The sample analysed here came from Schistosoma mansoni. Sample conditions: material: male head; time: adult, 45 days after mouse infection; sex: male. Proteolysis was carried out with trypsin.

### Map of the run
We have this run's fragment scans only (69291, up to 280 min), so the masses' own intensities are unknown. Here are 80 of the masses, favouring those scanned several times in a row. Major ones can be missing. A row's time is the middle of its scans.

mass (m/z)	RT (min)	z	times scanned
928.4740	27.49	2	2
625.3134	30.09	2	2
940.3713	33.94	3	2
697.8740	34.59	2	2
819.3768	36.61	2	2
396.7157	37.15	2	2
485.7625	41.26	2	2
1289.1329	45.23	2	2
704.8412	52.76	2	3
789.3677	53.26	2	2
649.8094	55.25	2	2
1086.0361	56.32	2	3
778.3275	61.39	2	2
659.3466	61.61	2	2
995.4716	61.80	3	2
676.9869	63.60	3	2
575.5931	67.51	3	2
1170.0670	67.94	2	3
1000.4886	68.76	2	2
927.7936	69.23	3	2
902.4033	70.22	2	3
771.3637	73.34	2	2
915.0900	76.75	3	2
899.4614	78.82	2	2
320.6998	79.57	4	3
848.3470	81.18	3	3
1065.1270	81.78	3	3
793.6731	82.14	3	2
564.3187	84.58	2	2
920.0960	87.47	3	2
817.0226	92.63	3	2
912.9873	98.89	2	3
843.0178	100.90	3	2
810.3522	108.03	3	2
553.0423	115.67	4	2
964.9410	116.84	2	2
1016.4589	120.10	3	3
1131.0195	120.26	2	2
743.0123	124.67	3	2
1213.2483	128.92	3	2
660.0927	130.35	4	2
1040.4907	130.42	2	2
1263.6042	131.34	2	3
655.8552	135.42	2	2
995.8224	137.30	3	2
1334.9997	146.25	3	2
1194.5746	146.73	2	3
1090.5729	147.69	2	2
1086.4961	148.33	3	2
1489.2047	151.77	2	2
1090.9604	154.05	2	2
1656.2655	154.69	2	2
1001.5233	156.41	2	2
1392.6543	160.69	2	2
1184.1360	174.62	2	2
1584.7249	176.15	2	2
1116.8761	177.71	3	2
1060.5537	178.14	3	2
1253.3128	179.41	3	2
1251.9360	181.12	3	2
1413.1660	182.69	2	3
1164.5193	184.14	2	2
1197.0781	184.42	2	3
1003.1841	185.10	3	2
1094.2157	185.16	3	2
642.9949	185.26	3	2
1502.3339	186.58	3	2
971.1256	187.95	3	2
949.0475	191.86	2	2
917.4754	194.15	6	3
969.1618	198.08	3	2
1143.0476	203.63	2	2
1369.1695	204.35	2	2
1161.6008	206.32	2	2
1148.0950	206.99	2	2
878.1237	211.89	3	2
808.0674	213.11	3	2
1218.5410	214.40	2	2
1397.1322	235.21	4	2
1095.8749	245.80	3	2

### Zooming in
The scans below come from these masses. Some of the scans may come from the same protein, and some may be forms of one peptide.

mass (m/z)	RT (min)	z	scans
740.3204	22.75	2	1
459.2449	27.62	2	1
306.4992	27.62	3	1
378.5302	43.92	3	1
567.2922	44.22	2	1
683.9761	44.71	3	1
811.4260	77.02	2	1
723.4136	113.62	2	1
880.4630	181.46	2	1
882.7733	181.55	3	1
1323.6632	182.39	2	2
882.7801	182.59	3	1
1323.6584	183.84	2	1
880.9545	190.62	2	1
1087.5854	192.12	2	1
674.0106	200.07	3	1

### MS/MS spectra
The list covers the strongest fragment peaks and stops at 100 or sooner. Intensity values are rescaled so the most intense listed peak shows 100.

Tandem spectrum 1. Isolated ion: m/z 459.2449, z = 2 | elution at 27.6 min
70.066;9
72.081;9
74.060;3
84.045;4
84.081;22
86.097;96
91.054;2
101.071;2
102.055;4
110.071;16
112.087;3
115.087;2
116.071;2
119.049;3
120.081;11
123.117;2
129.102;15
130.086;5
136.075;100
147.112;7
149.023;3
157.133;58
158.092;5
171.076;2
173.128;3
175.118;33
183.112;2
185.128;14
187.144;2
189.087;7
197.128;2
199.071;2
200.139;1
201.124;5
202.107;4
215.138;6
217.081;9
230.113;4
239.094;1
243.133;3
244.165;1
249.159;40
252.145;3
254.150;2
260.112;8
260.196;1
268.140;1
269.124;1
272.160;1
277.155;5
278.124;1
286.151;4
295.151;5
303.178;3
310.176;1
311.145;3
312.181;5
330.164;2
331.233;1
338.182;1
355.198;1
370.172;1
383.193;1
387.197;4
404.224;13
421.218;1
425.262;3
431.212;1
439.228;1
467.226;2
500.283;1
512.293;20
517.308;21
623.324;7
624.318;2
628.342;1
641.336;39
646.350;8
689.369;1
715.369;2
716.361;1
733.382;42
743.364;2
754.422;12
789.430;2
Assignment: YLESLHR - 99%
Fragment annotation:
* 84.05 = imm(E-H2O)
* 86.10 = imm(L/I)
* 102.06 = imm(E)
* 110.07 = imm(H)
* 112.09 = imm(R-NH3)
* 136.08 = imm(Y)
* 158.09 = y1-NH3
* 173.13 = SL-CO internal
* 175.12 = y1
* 183.11 = SL-H2O internal
* 189.09 = ES-CO internal
* 199.07 = ES-H2O internal
* 201.12 = SL internal
* 215.14 = LE-CO internal
* 217.08 = ES internal
* 243.13 = LE internal
* 249.16 = a2
* 277.16 = b2
* 295.15 = y2-NH3
* 312.18 = y2
* 330.16 = LES internal
* 338.18 = SLH internal
* 425.26 = y3
* 467.23 = ESLH internal
* 512.29 = y4
* 623.32 = y5-H2O
* 624.32 = y5-NH3
* 641.34 = y5
* 743.36 = b6
* 754.42 = y6

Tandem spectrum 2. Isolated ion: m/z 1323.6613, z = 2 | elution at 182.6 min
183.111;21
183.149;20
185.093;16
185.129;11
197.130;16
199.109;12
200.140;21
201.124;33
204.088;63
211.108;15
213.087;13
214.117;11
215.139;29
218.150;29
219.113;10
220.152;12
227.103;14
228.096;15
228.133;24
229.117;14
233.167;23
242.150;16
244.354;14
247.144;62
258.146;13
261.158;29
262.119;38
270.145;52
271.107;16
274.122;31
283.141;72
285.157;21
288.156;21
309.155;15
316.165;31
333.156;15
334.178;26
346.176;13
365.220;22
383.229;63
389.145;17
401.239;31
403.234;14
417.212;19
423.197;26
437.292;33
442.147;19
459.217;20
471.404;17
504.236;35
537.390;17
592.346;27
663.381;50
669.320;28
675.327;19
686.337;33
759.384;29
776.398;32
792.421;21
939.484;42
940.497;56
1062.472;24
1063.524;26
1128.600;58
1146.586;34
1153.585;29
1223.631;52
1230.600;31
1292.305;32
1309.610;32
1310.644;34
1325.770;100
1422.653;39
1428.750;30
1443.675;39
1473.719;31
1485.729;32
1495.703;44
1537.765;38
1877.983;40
Assignment: FVSVTLYGDGAANQGQVFEAFNIAK - 90%
Fragment annotation:
* 200.14 = y2-H2O
* 201.12 = y2-NH3
* 218.15 = y2
* 247.14 = b2
* 316.17 = b3-H2O
* 334.18 = b3
* 592.35 = y5
* 663.38 = y6
* 792.42 = y7
* 939.48 = y8
* 1223.63 = y11

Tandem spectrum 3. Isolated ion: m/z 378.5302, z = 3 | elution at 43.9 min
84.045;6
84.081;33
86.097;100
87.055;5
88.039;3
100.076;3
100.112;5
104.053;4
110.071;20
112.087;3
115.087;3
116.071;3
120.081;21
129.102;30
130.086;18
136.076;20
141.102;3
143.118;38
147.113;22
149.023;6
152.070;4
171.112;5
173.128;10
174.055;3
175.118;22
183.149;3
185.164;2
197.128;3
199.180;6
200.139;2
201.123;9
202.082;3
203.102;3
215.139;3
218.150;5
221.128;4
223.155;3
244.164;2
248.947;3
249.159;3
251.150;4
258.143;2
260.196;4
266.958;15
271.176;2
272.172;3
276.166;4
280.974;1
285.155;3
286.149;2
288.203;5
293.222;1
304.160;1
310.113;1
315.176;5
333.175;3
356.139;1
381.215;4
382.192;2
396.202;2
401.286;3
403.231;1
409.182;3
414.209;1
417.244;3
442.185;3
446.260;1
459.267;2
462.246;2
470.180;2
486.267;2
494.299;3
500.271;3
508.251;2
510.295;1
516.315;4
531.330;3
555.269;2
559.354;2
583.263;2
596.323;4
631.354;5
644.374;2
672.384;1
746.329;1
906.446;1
Assignment: GLGGSMHLYAK - 99%
Fragment annotation:
* 84.08 = imm(K-NH3)
* 86.10 = imm(L/I)
* 104.05 = imm(M)
* 110.07 = imm(H)
* 129.10 = y1-H2O
* 130.09 = y1-NH3
* 136.08 = imm(Y)
* 143.12 = a2
* 147.11 = y1
* 171.11 = b2
* 200.14 = a3
* 201.12 = y2-NH3
* 202.08 = GGS internal
* 218.15 = y2
* 223.16 = HL-CO internal
* 251.15 = HL internal
* 285.16 = b4
* 356.14 = SMH internal
* 381.22 = y3
* 382.19 = MHL internal
* 414.21 = HLY internal
* 494.30 = y4
* 631.35 = y5
* 906.45 = y8

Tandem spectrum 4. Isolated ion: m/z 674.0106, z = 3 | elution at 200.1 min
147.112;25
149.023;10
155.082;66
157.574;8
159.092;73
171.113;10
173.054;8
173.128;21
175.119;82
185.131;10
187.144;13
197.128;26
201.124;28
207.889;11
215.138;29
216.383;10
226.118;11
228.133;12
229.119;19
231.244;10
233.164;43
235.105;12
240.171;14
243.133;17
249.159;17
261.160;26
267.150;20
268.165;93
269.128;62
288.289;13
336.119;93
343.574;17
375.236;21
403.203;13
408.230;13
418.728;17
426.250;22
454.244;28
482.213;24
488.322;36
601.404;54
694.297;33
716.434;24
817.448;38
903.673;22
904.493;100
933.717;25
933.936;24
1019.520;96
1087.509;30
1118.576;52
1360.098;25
Assignment: GDYIPGLWVDGMDILTVR - 99%
Fragment annotation:
* 159.09 = imm(W)
* 173.05 = b2
* 175.12 = y1
* 268.17 = IPG internal
* 336.12 = b3
* 375.24 = y3
* 454.24 = PGLW internal
* 488.32 = y4
* 601.40 = y5
* 716.43 = y6
* 904.49 = y8
* 1019.52 = y9

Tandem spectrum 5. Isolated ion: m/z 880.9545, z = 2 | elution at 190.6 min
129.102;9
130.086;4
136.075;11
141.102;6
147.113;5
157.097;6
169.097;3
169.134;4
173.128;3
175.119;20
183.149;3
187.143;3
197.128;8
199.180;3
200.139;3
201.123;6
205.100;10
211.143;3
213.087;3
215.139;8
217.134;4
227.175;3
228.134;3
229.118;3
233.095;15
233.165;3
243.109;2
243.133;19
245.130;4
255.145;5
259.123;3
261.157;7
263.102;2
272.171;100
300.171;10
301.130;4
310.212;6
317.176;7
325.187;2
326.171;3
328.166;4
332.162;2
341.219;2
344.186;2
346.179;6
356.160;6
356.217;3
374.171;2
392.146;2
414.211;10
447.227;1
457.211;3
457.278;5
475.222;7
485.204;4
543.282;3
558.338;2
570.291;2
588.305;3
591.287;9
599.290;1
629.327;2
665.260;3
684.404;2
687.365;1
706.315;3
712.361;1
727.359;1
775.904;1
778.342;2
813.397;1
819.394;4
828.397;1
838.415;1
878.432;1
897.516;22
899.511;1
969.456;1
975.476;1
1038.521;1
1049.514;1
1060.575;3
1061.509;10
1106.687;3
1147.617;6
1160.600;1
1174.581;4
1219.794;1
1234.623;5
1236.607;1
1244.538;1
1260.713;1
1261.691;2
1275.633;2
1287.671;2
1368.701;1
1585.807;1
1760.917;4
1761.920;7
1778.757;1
Assignment: LWNLPVIFIC[+57.0215]EN[+0.9840]NK - 60%
Fragment annotation:
* 129.10 = y1-H2O
* 130.09 = y1-NH3
* 147.11 = y1
* 261.16 = y2
* 272.17 = a2
* 300.17 = b2
* 310.21 = LPV internal
* 325.19 = NLP internal
* 414.21 = b3
* 665.26 = y5
* 778.34 = y6
* 1234.62 = y10
* 1368.70 = b11-NH3
* 1760.92 = prec
* 1761.92 = prec 13C

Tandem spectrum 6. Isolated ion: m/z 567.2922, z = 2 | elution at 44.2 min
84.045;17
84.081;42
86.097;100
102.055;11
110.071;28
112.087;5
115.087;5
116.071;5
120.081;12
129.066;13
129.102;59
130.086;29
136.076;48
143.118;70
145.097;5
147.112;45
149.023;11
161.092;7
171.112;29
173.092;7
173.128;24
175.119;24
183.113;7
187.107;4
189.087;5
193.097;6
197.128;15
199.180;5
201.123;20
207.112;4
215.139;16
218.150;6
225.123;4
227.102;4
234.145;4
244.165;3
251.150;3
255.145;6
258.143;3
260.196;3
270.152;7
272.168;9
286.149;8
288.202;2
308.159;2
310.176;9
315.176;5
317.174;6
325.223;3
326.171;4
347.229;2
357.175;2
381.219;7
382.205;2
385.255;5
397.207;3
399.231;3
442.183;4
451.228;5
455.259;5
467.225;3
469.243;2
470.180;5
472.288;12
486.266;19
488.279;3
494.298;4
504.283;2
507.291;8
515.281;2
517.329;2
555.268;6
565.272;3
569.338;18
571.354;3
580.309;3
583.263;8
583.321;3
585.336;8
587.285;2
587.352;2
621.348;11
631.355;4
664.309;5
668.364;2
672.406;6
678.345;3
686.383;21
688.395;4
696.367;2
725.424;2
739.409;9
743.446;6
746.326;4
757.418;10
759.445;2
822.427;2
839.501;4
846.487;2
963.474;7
Same neutral mass as scan 3, at another charge and at about the same time. Recurring here: that scan's b2, y1, y2, y4 and y5.
Assignment: GLGGSMHLYAK - 99%
Fragment annotation:
* 84.08 = imm(K-NH3)
* 86.10 = imm(L/I)
* 110.07 = imm(H)
* 129.10 = y1-H2O
* 130.09 = y1-NH3
* 136.08 = imm(Y)
* 143.12 = a2
* 147.11 = y1
* 171.11 = b2
* 201.12 = y2-NH3
* 218.15 = y2
* 494.30 = y4
* 631.36 = y5
* 963.47 = y9

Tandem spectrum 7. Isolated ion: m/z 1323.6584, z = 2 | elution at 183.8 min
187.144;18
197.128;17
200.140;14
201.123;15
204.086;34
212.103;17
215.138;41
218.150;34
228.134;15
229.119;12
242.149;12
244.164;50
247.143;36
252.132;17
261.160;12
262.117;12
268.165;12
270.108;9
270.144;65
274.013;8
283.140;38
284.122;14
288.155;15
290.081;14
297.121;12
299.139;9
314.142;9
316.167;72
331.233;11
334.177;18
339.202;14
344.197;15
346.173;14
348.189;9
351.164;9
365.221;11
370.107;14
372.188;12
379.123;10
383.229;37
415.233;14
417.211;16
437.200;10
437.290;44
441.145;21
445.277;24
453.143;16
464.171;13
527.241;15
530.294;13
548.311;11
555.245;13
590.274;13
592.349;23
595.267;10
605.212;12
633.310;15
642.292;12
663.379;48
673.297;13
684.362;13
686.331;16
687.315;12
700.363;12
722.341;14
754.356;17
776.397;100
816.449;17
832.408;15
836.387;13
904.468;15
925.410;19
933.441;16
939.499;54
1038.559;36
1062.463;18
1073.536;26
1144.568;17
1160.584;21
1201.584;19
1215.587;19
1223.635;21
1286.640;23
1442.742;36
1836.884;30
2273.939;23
Same precursor as scan 2. Shared peaks include scan 2's b2, b3, y2, y5, y6, y8 and y11.
Assignment: FVSVTLYGDGAANQGQVFEAFNIAK - 90%
Fragment annotation:
* 200.14 = y2-H2O
* 201.12 = y2-NH3
* 218.15 = y2
* 247.14 = b2
* 270.14 = SVT-H2O internal
* 288.16 = SVT internal
* 316.17 = b3-H2O
* 331.23 = y3
* 334.18 = b3
* 415.23 = b4-H2O
* 445.28 = y4
* 592.35 = y5
* 663.38 = y6
* 939.50 = y8
* 1038.56 = y9
* 1223.64 = y11
* 1836.88 = y18

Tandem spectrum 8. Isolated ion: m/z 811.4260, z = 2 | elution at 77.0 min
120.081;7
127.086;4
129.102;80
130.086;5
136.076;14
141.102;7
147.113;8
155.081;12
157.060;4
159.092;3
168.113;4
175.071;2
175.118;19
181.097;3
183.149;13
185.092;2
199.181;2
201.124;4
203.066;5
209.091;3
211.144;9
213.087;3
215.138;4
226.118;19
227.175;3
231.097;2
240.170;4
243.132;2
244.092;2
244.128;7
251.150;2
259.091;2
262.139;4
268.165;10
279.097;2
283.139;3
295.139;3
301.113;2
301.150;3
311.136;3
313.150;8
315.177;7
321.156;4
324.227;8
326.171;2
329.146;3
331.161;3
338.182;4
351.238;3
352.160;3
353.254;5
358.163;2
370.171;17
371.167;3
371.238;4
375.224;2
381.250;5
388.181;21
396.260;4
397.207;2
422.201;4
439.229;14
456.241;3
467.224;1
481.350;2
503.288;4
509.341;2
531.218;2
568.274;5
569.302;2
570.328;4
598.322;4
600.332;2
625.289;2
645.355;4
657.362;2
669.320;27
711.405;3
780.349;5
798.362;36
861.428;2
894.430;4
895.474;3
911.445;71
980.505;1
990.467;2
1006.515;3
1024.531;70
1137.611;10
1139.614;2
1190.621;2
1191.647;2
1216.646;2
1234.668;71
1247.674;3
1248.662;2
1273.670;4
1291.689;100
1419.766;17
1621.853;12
Assignment: SDKGPILLETETYR - 99%
Fragment annotation:
* 127.09 = GP-CO internal
* 136.08 = imm(Y)
* 155.08 = GP internal
* 175.07 = a2
* 175.12 = y1
* 183.15 = PI-CO internal
* 199.18 = IL-CO internal
* 203.07 = b2
* 211.14 = PI internal
* 213.09 = ET-H2O internal
* 215.14 = LE-CO internal
* 227.18 = IL internal
* 231.10 = ET internal
* 243.13 = LE internal
* 244.13 = DK internal
* 268.17 = GPI internal
* 301.15 = DKG internal
* 313.15 = b3-H2O
* 321.16 = y2-NH3
* 324.23 = PIL internal
* 331.16 = b3
* 338.18 = y2
* 370.17 = b4-H2O
* 381.25 = GPIL internal
* 388.18 = b4
* 396.26 = KGPI internal
* 422.20 = y3-NH3
* 439.23 = y3
* 467.22 = b5-H2O
* 568.27 = y4
* 570.33 = a6
* 598.32 = b6
* 669.32 = y5
* 711.41 = b7
* 780.35 = y6-H2O
* 798.36 = y6
* 911.45 = y7
* 1006.52 = y8-H2O
* 1024.53 = y8
* 1137.61 = y9
* 1216.65 = y10-H2O
* 1234.67 = y10
* 1273.67 = y11-H2O
* 1291.69 = y11

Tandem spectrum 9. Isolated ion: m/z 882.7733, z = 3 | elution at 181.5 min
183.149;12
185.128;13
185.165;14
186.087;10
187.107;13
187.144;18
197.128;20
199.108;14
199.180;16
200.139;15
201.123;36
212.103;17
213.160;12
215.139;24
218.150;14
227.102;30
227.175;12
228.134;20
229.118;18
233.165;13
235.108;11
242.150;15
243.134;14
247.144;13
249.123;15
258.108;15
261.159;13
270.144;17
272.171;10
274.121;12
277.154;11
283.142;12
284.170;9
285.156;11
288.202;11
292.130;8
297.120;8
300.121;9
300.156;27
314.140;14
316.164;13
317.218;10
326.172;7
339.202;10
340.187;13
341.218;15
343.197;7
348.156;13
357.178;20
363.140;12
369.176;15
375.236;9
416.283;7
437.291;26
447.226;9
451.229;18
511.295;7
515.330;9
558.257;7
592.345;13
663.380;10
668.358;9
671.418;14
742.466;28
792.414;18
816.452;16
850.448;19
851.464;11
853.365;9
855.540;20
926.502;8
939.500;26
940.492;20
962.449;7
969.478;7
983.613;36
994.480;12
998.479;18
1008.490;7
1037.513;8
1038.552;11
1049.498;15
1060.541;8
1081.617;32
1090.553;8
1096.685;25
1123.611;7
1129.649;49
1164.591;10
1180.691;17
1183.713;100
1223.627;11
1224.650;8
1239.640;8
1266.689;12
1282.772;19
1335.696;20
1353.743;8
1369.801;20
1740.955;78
Same neutral mass as scan 7, at another charge, but 2 min earlier. Shared peaks include that scan's b2, y2, y5, y6, y8, y9 and y11.
Assignment: FVSVTLYGDGAANQGQVFEAFNIAK - 90%
Fragment annotation:
* 200.14 = y2-H2O
* 201.12 = y2-NH3
* 218.15 = y2
* 247.14 = b2
* 316.16 = b3-H2O
* 592.35 = y5
* 663.38 = y6
* 792.41 = y7
* 939.50 = y8
* 1038.55 = y9
* 1223.63 = y11

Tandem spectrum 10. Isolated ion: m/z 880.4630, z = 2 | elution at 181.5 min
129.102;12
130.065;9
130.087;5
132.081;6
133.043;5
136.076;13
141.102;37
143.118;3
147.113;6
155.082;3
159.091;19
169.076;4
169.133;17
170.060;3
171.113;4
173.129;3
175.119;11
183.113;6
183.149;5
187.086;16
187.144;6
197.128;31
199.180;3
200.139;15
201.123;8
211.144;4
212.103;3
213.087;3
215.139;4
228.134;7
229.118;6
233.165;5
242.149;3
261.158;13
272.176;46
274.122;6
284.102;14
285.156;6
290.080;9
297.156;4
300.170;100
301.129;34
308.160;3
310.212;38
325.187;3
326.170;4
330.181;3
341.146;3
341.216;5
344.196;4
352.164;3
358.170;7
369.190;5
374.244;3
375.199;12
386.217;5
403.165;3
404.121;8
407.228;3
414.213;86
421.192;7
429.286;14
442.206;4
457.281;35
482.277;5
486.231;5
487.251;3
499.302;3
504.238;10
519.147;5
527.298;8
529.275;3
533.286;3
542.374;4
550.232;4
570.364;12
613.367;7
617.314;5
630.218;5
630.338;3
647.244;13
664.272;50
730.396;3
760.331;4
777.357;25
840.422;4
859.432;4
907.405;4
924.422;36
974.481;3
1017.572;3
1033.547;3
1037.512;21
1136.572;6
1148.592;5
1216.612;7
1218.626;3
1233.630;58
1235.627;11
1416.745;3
Assignment: LWNLPVIFIC[+57.0215]ENNK - 99%
Fragment annotation:
* 129.10 = y1-H2O
* 130.09 = y1-NH3
* 133.04 = imm(C(cam))
* 147.11 = y1
* 159.09 = imm(W)
* 169.13 = PV-CO internal
* 183.15 = LP-CO internal
* 197.13 = PV internal
* 200.14 = NL-CO internal
* 211.14 = LP internal
* 228.13 = NL internal
* 261.16 = y2
* 272.18 = a2
* 274.12 = IC[+57.0215] internal
* 290.08 = C[+57.0215]E internal
* 300.17 = b2
* 301.13 = WN internal
* 310.21 = LPV internal
* 325.19 = NLP internal
* 358.17 = y3-NH3
* 374.24 = IFI internal
* 375.20 = y3
* 386.22 = a3
* 403.17 = IC[+57.0215]E internal
* 404.12 = C[+57.0215]EN internal
* 414.21 = b3
* 421.19 = FIC[+57.0215] internal
* 457.28 = PVIF internal
* 486.23 = y4-H2O
* 499.30 = a4
* 504.24 = y4
* 527.30 = b4
* 550.23 = FIC[+57.0215]E internal
* 570.36 = PVIFI internal
* 617.31 = y10++
* 647.24 = y5-NH3
* 664.27 = y5
* 730.40 = PVIFIC[+57.0215] internal
* 760.33 = y6-NH3
* 777.36 = y6
* 907.41 = y7-NH3
* 924.42 = y7
* 1037.51 = y8
* 1136.57 = y9
* 1216.61 = y10-NH3
* 1233.63 = y10

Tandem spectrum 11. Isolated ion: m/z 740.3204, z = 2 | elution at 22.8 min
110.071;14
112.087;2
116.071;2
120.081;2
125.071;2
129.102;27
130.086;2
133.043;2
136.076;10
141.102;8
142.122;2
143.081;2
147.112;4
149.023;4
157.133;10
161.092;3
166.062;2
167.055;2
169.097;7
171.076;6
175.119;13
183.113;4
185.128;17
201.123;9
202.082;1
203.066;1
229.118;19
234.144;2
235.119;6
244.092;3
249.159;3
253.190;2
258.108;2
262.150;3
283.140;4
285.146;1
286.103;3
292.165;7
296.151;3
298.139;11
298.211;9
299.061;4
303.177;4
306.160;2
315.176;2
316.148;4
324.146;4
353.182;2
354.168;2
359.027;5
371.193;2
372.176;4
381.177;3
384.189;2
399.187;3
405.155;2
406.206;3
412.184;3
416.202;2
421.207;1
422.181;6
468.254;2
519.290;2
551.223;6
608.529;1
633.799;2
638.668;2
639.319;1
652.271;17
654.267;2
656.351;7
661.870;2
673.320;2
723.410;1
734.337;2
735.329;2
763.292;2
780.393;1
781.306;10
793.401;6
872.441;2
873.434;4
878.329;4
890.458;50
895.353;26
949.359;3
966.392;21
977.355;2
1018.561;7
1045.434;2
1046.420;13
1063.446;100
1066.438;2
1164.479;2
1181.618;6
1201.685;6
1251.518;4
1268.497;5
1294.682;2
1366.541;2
Assignment: LDSTPANETEC[+57.0215]SR - 99%
Fragment annotation:
* 112.09 = imm(R-NH3)
* 133.04 = imm(C(cam))
* 141.10 = PA-CO internal
* 169.10 = PA internal
* 175.12 = y1
* 201.12 = a2
* 203.07 = DS internal
* 229.12 = b2
* 244.09 = NE internal
* 262.15 = y2
* 283.14 = PAN internal
* 298.14 = b3-H2O
* 316.15 = b3
* 384.19 = TPAN internal
* 399.19 = b4-H2O
* 405.16 = y3-NH3
* 412.18 = PANE internal
* 422.18 = y3
* 551.22 = y4
* 652.27 = y5
* 763.29 = y6-H2O
* 781.31 = y6
* 878.33 = y7-NH3
* 895.35 = y7
* 949.36 = y8-NH3
* 966.39 = y8
* 1045.43 = y9-H2O
* 1046.42 = y9-NH3
* 1063.45 = y9
* 1164.48 = y10
* 1251.52 = y11
* 1366.54 = y12

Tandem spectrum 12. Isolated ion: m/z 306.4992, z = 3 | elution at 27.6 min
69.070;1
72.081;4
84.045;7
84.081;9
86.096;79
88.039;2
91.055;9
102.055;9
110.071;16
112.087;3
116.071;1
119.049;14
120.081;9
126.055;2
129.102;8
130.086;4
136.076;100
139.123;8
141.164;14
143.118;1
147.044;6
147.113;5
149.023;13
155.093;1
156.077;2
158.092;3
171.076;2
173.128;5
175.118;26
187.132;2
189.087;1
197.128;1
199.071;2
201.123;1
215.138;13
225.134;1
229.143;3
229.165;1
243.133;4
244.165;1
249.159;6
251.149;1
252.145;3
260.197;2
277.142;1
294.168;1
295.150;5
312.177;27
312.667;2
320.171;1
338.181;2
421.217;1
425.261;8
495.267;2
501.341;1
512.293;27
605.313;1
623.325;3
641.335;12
The same neutral mass as scan 1, at another charge and at about the same time. The peaks in common include that scan's y1, y2, y3, y4 and y5.
Assignment: YLESLHR - 99%
Fragment annotation:
* 84.05 = imm(E-H2O)
* 86.10 = imm(L/I)
* 102.06 = imm(E)
* 110.07 = imm(H)
* 112.09 = imm(R-NH3)
* 136.08 = imm(Y)
* 158.09 = y1-NH3
* 173.13 = SL-CO internal
* 175.12 = y1
* 201.12 = SL internal
* 215.14 = LE-CO internal
* 243.13 = LE internal
* 249.16 = a2
* 251.15 = LH internal
* 252.15 = y6+++
* 294.17 = y2-H2O
* 295.15 = y2-NH3
* 312.18 = y2
* 320.17 = SLH-H2O internal
* 338.18 = SLH internal
* 425.26 = y3
* 495.27 = y4-NH3
* 512.29 = y4
* 623.33 = y5-H2O
* 641.34 = y5

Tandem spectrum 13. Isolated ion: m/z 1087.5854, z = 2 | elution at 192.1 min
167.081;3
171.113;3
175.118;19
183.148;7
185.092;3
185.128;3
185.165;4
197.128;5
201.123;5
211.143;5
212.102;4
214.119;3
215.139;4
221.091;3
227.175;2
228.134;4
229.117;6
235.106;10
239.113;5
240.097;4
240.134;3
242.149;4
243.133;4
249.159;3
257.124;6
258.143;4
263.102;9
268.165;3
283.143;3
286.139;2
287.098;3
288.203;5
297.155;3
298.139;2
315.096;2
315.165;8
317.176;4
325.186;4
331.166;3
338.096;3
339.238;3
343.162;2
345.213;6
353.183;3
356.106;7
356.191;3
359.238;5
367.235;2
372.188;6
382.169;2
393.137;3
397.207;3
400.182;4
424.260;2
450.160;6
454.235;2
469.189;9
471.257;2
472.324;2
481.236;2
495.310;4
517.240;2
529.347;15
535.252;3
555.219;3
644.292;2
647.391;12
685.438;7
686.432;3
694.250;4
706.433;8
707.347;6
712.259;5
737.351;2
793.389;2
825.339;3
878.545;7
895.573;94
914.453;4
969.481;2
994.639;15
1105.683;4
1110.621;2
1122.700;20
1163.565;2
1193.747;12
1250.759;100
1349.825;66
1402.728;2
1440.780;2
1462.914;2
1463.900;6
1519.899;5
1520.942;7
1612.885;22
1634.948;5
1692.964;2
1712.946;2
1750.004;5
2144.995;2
Assignment: DFYGGN[+0.9840]GIVGAQVPLGVGIALR - 98%
Fragment annotation:
* 171.11 = GI internal
* 175.12 = y1
* 183.15 = PL-CO internal
* 185.13 = IA internal
* 197.13 = VP internal
* 211.14 = PL internal
* 214.12 = GVG internal
* 221.09 = YG internal
* 228.13 = QV internal
* 235.11 = a2
* 242.15 = GIA internal
* 257.12 = GAQ internal
* 263.10 = b2
* 268.17 = PLG internal
* 286.14 = N[+0.9840]GI internal
* 287.10 = GGN[+0.9840]G internal
* 288.20 = y2
* 325.19 = QVP internal
* 343.16 = GN[+0.9840]GI internal
* 356.19 = VGAQ internal
* 359.24 = y3
* 367.24 = VPLG internal
* 472.32 = y4
* 529.35 = y5
* 685.44 = y7
* 694.25 = b7-H2O
* 712.26 = b7
* 825.34 = b8
* 878.55 = y9-NH3
* 895.57 = y9
* 994.64 = y10
* 1105.68 = y11-NH3
* 1122.70 = y11
* 1193.75 = y12
* 1250.76 = y13
* 1349.83 = y14
* 1462.91 = y15
* 1634.95 = y17

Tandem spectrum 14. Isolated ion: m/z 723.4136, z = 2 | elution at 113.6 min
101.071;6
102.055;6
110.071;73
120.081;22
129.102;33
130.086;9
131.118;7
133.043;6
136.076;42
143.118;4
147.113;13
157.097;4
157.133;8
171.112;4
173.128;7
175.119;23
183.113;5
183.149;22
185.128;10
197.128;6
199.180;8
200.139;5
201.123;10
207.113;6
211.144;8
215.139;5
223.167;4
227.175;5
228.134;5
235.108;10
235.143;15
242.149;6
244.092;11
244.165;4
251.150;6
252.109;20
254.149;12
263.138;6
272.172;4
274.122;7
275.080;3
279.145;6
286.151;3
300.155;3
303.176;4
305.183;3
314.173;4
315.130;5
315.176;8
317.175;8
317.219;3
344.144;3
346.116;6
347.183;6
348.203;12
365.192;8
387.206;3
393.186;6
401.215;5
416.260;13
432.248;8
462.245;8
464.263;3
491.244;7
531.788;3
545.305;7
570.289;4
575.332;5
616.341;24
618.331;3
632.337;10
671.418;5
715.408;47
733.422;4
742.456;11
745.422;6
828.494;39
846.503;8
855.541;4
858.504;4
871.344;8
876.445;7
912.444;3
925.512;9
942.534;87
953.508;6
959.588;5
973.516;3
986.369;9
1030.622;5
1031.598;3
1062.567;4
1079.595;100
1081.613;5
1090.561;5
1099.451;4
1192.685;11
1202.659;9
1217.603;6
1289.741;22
Assignment: GVPIHNIVAELAGR - 99%
Fragment annotation:
* 102.06 = imm(E)
* 110.07 = imm(H)
* 129.10 = a2
* 143.12 = VA-CO internal
* 157.10 = b2
* 157.13 = LA-CO internal
* 171.11 = VA internal
* 175.12 = y1
* 183.15 = PI-CO internal
* 185.13 = LA internal
* 197.13 = VP internal
* 200.14 = NI-CO internal
* 211.14 = PI internal
* 228.13 = NI internal
* 242.15 = LAG internal
* 251.15 = IH internal
* 252.11 = HN internal
* 254.15 = b3
* 286.15 = y3-NH3
* 300.16 = VAE internal
* 303.18 = y3
* 314.17 = AEL internal
* 348.20 = PIH internal
* 365.19 = IHN internal
* 416.26 = y4
* 462.25 = PIHN internal
* 464.26 = HNIV internal
* 531.79 = y10-NH3++
* 545.31 = y5
* 575.33 = PIHNI internal
* 616.34 = y6
* 618.33 = b6
* 715.41 = y7
* 828.49 = y8
* 925.51 = y9-NH3
* 942.53 = y9
* 1062.57 = y10-NH3
* 1079.60 = y10
* 1192.69 = y11
* 1289.74 = y12

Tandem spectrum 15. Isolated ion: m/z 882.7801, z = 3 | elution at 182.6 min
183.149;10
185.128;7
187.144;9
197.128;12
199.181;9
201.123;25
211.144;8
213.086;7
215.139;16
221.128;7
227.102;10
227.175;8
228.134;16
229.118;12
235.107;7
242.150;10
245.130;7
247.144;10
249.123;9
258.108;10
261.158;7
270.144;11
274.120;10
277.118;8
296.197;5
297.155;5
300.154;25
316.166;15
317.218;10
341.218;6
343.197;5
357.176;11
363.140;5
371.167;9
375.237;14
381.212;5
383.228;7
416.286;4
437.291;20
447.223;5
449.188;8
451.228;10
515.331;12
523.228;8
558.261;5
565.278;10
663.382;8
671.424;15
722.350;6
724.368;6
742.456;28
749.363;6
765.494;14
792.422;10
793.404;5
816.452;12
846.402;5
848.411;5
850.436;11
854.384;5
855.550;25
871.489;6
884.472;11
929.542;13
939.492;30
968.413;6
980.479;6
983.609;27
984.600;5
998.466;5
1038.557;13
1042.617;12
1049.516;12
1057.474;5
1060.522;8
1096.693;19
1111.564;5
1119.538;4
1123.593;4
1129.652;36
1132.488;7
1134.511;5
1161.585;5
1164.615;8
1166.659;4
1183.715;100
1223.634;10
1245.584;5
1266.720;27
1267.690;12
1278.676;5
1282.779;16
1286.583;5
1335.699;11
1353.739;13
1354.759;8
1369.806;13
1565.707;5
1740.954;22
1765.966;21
Same neutral mass as scan 2, in a different charge state and at about the same time. The peaks in common include that scan's b2, y6, y7, y8 and y11.
Assignment: FVSVTLYGDGAANQGQVFEAFNIAK - 90%
Fragment annotation:
* 201.12 = y2-NH3
* 247.14 = b2
* 316.17 = b3-H2O
* 663.38 = y6
* 724.37 = y13-H2O++
* 792.42 = y7
* 939.49 = y8
* 1038.56 = y9
* 1223.63 = y11
Further peaks fit a co-eluting peptide: VAADIFYQPQSDKEAEILTIVGLK (3+), giving b3 242.15, y3 317.22, b4 357.18, y4 416.29

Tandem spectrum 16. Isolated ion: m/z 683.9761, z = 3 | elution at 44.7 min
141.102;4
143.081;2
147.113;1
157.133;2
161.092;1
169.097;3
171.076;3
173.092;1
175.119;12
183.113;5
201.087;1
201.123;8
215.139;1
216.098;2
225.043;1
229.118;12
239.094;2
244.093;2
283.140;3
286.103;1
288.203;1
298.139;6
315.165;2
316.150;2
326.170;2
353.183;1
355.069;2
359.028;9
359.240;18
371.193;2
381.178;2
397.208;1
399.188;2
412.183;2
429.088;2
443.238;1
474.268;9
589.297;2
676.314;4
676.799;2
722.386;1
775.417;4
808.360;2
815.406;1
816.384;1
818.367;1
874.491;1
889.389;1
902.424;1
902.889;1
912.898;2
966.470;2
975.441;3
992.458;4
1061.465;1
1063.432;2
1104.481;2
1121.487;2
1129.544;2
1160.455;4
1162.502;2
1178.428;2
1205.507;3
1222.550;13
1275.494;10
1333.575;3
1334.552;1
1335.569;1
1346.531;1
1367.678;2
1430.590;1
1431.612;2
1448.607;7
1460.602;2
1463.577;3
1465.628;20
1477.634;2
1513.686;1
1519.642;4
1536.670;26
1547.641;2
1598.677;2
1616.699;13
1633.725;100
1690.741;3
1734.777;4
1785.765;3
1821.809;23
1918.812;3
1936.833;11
Compared with scan 11, this peptide measures about 570.28 Da heavier. Shared peaks include that scan's b2, b3 and y1. Shifted by that mass: that scan's y3 to 992.46 (y8 here), y5 to 1222.55 (y10 here), y7 to 1465.63 (y12 here), y8 to 1536.67 (y13 here), y9 to 1633.73 (y14 here).
Assignment: LDSTPANETEC[+57.0215]SRDDALR - 99%
Fragment annotation:
* 141.10 = PA-CO internal
* 169.10 = PA internal
* 175.12 = y1
* 201.12 = a2
* 216.10 = NE-CO internal
* 229.12 = b2
* 244.09 = NE internal
* 283.14 = PAN internal
* 288.20 = y2
* 298.14 = b3-H2O
* 316.15 = b3
* 359.24 = y3
* 399.19 = b4-H2O
* 412.18 = PANE internal
* 474.27 = y4
* 589.30 = y5
* 808.36 = y14-H2O++
* 815.41 = y7-NH3
* 902.89 = y16-NH3++
* 992.46 = y8
* 1104.48 = y9-NH3
* 1222.55 = y10
* 1333.58 = y11-H2O
* 1448.61 = y12-NH3
* 1465.63 = y12
* 1519.64 = y13-NH3
* 1536.67 = y13
* 1616.70 = y14-NH3
* 1633.73 = y14
* 1734.78 = y15
* 1821.81 = y16
* 1918.81 = y17-H2O
* 1936.83 = y17

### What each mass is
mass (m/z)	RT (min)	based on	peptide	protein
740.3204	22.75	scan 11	LDSTPANETEC[+57.0215]SR	Pyruvate dehydrogenase E1 component subunit alpha (G4VT40)
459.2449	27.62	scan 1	YLESLHR	Pyruvate dehydrogenase E1 component subunit alpha (G4VT40)
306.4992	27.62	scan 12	YLESLHR	Pyruvate dehydrogenase E1 component subunit alpha (G4VT40)
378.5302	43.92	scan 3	GLGGSMHLYAK	Pyruvate dehydrogenase E1 component subunit alpha (G4VT40)
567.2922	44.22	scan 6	GLGGSMHLYAK	Pyruvate dehydrogenase E1 component subunit alpha (G4VT40)
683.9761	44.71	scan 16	LDSTPANETEC[+57.0215]SRDDALR	Pyruvate dehydrogenase E1 component subunit alpha (G4VT40)
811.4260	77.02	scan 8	SDKGPILLETETYR	Pyruvate dehydrogenase E1 component subunit alpha (G4VT40)
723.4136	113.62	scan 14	GVPIHNIVAELAGR	Pyruvate dehydrogenase E1 component subunit alpha (G4VT40)
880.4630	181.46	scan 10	LWNLPVIFIC[+57.0215]ENNK	Pyruvate dehydrogenase E1 component subunit alpha (G4VT40)
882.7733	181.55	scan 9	FVSVTLYGDGAANQGQVFEAFNIAK	Pyruvate dehydrogenase E1 component subunit alpha (G4VT40)
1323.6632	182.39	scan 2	FVSVTLYGDGAANQGQVFEAFNIAK	Pyruvate dehydrogenase E1 component subunit alpha (G4VT40)
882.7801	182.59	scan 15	FVSVTLYGDGAANQGQVFEAFNIAK	Pyruvate dehydrogenase E1 component subunit alpha (G4VT40)
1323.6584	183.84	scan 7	FVSVTLYGDGAANQGQVFEAFNIAK	Pyruvate dehydrogenase E1 component subunit alpha (G4VT40)
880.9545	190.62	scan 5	LWNLPVIFIC[+57.0215]EN[+0.9840]NK (uncertain)	Pyruvate dehydrogenase E1 component subunit alpha (G4VT40), if the peptide is right
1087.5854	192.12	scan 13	DFYGGN[+0.9840]GIVGAQVPLGVGIALR	Pyruvate dehydrogenase E1 component subunit alpha (G4VT40)
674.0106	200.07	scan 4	GDYIPGLWVDGMDILTVR	Pyruvate dehydrogenase E1 component subunit alpha (G4VT40)

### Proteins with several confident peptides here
- Scans 1, 2, 3, 4, 6, 7, 8, 9, 10, 11, 12, 13, 14, 15 and 16: 10 peptides of Pyruvate dehydrogenase E1 component subunit alpha (G4VT40). These scans cover residues 45-69, 127-140, 147-179, 187-225, 245-262 and 274-287 of its 393 residues. Scan 5 may belong here too.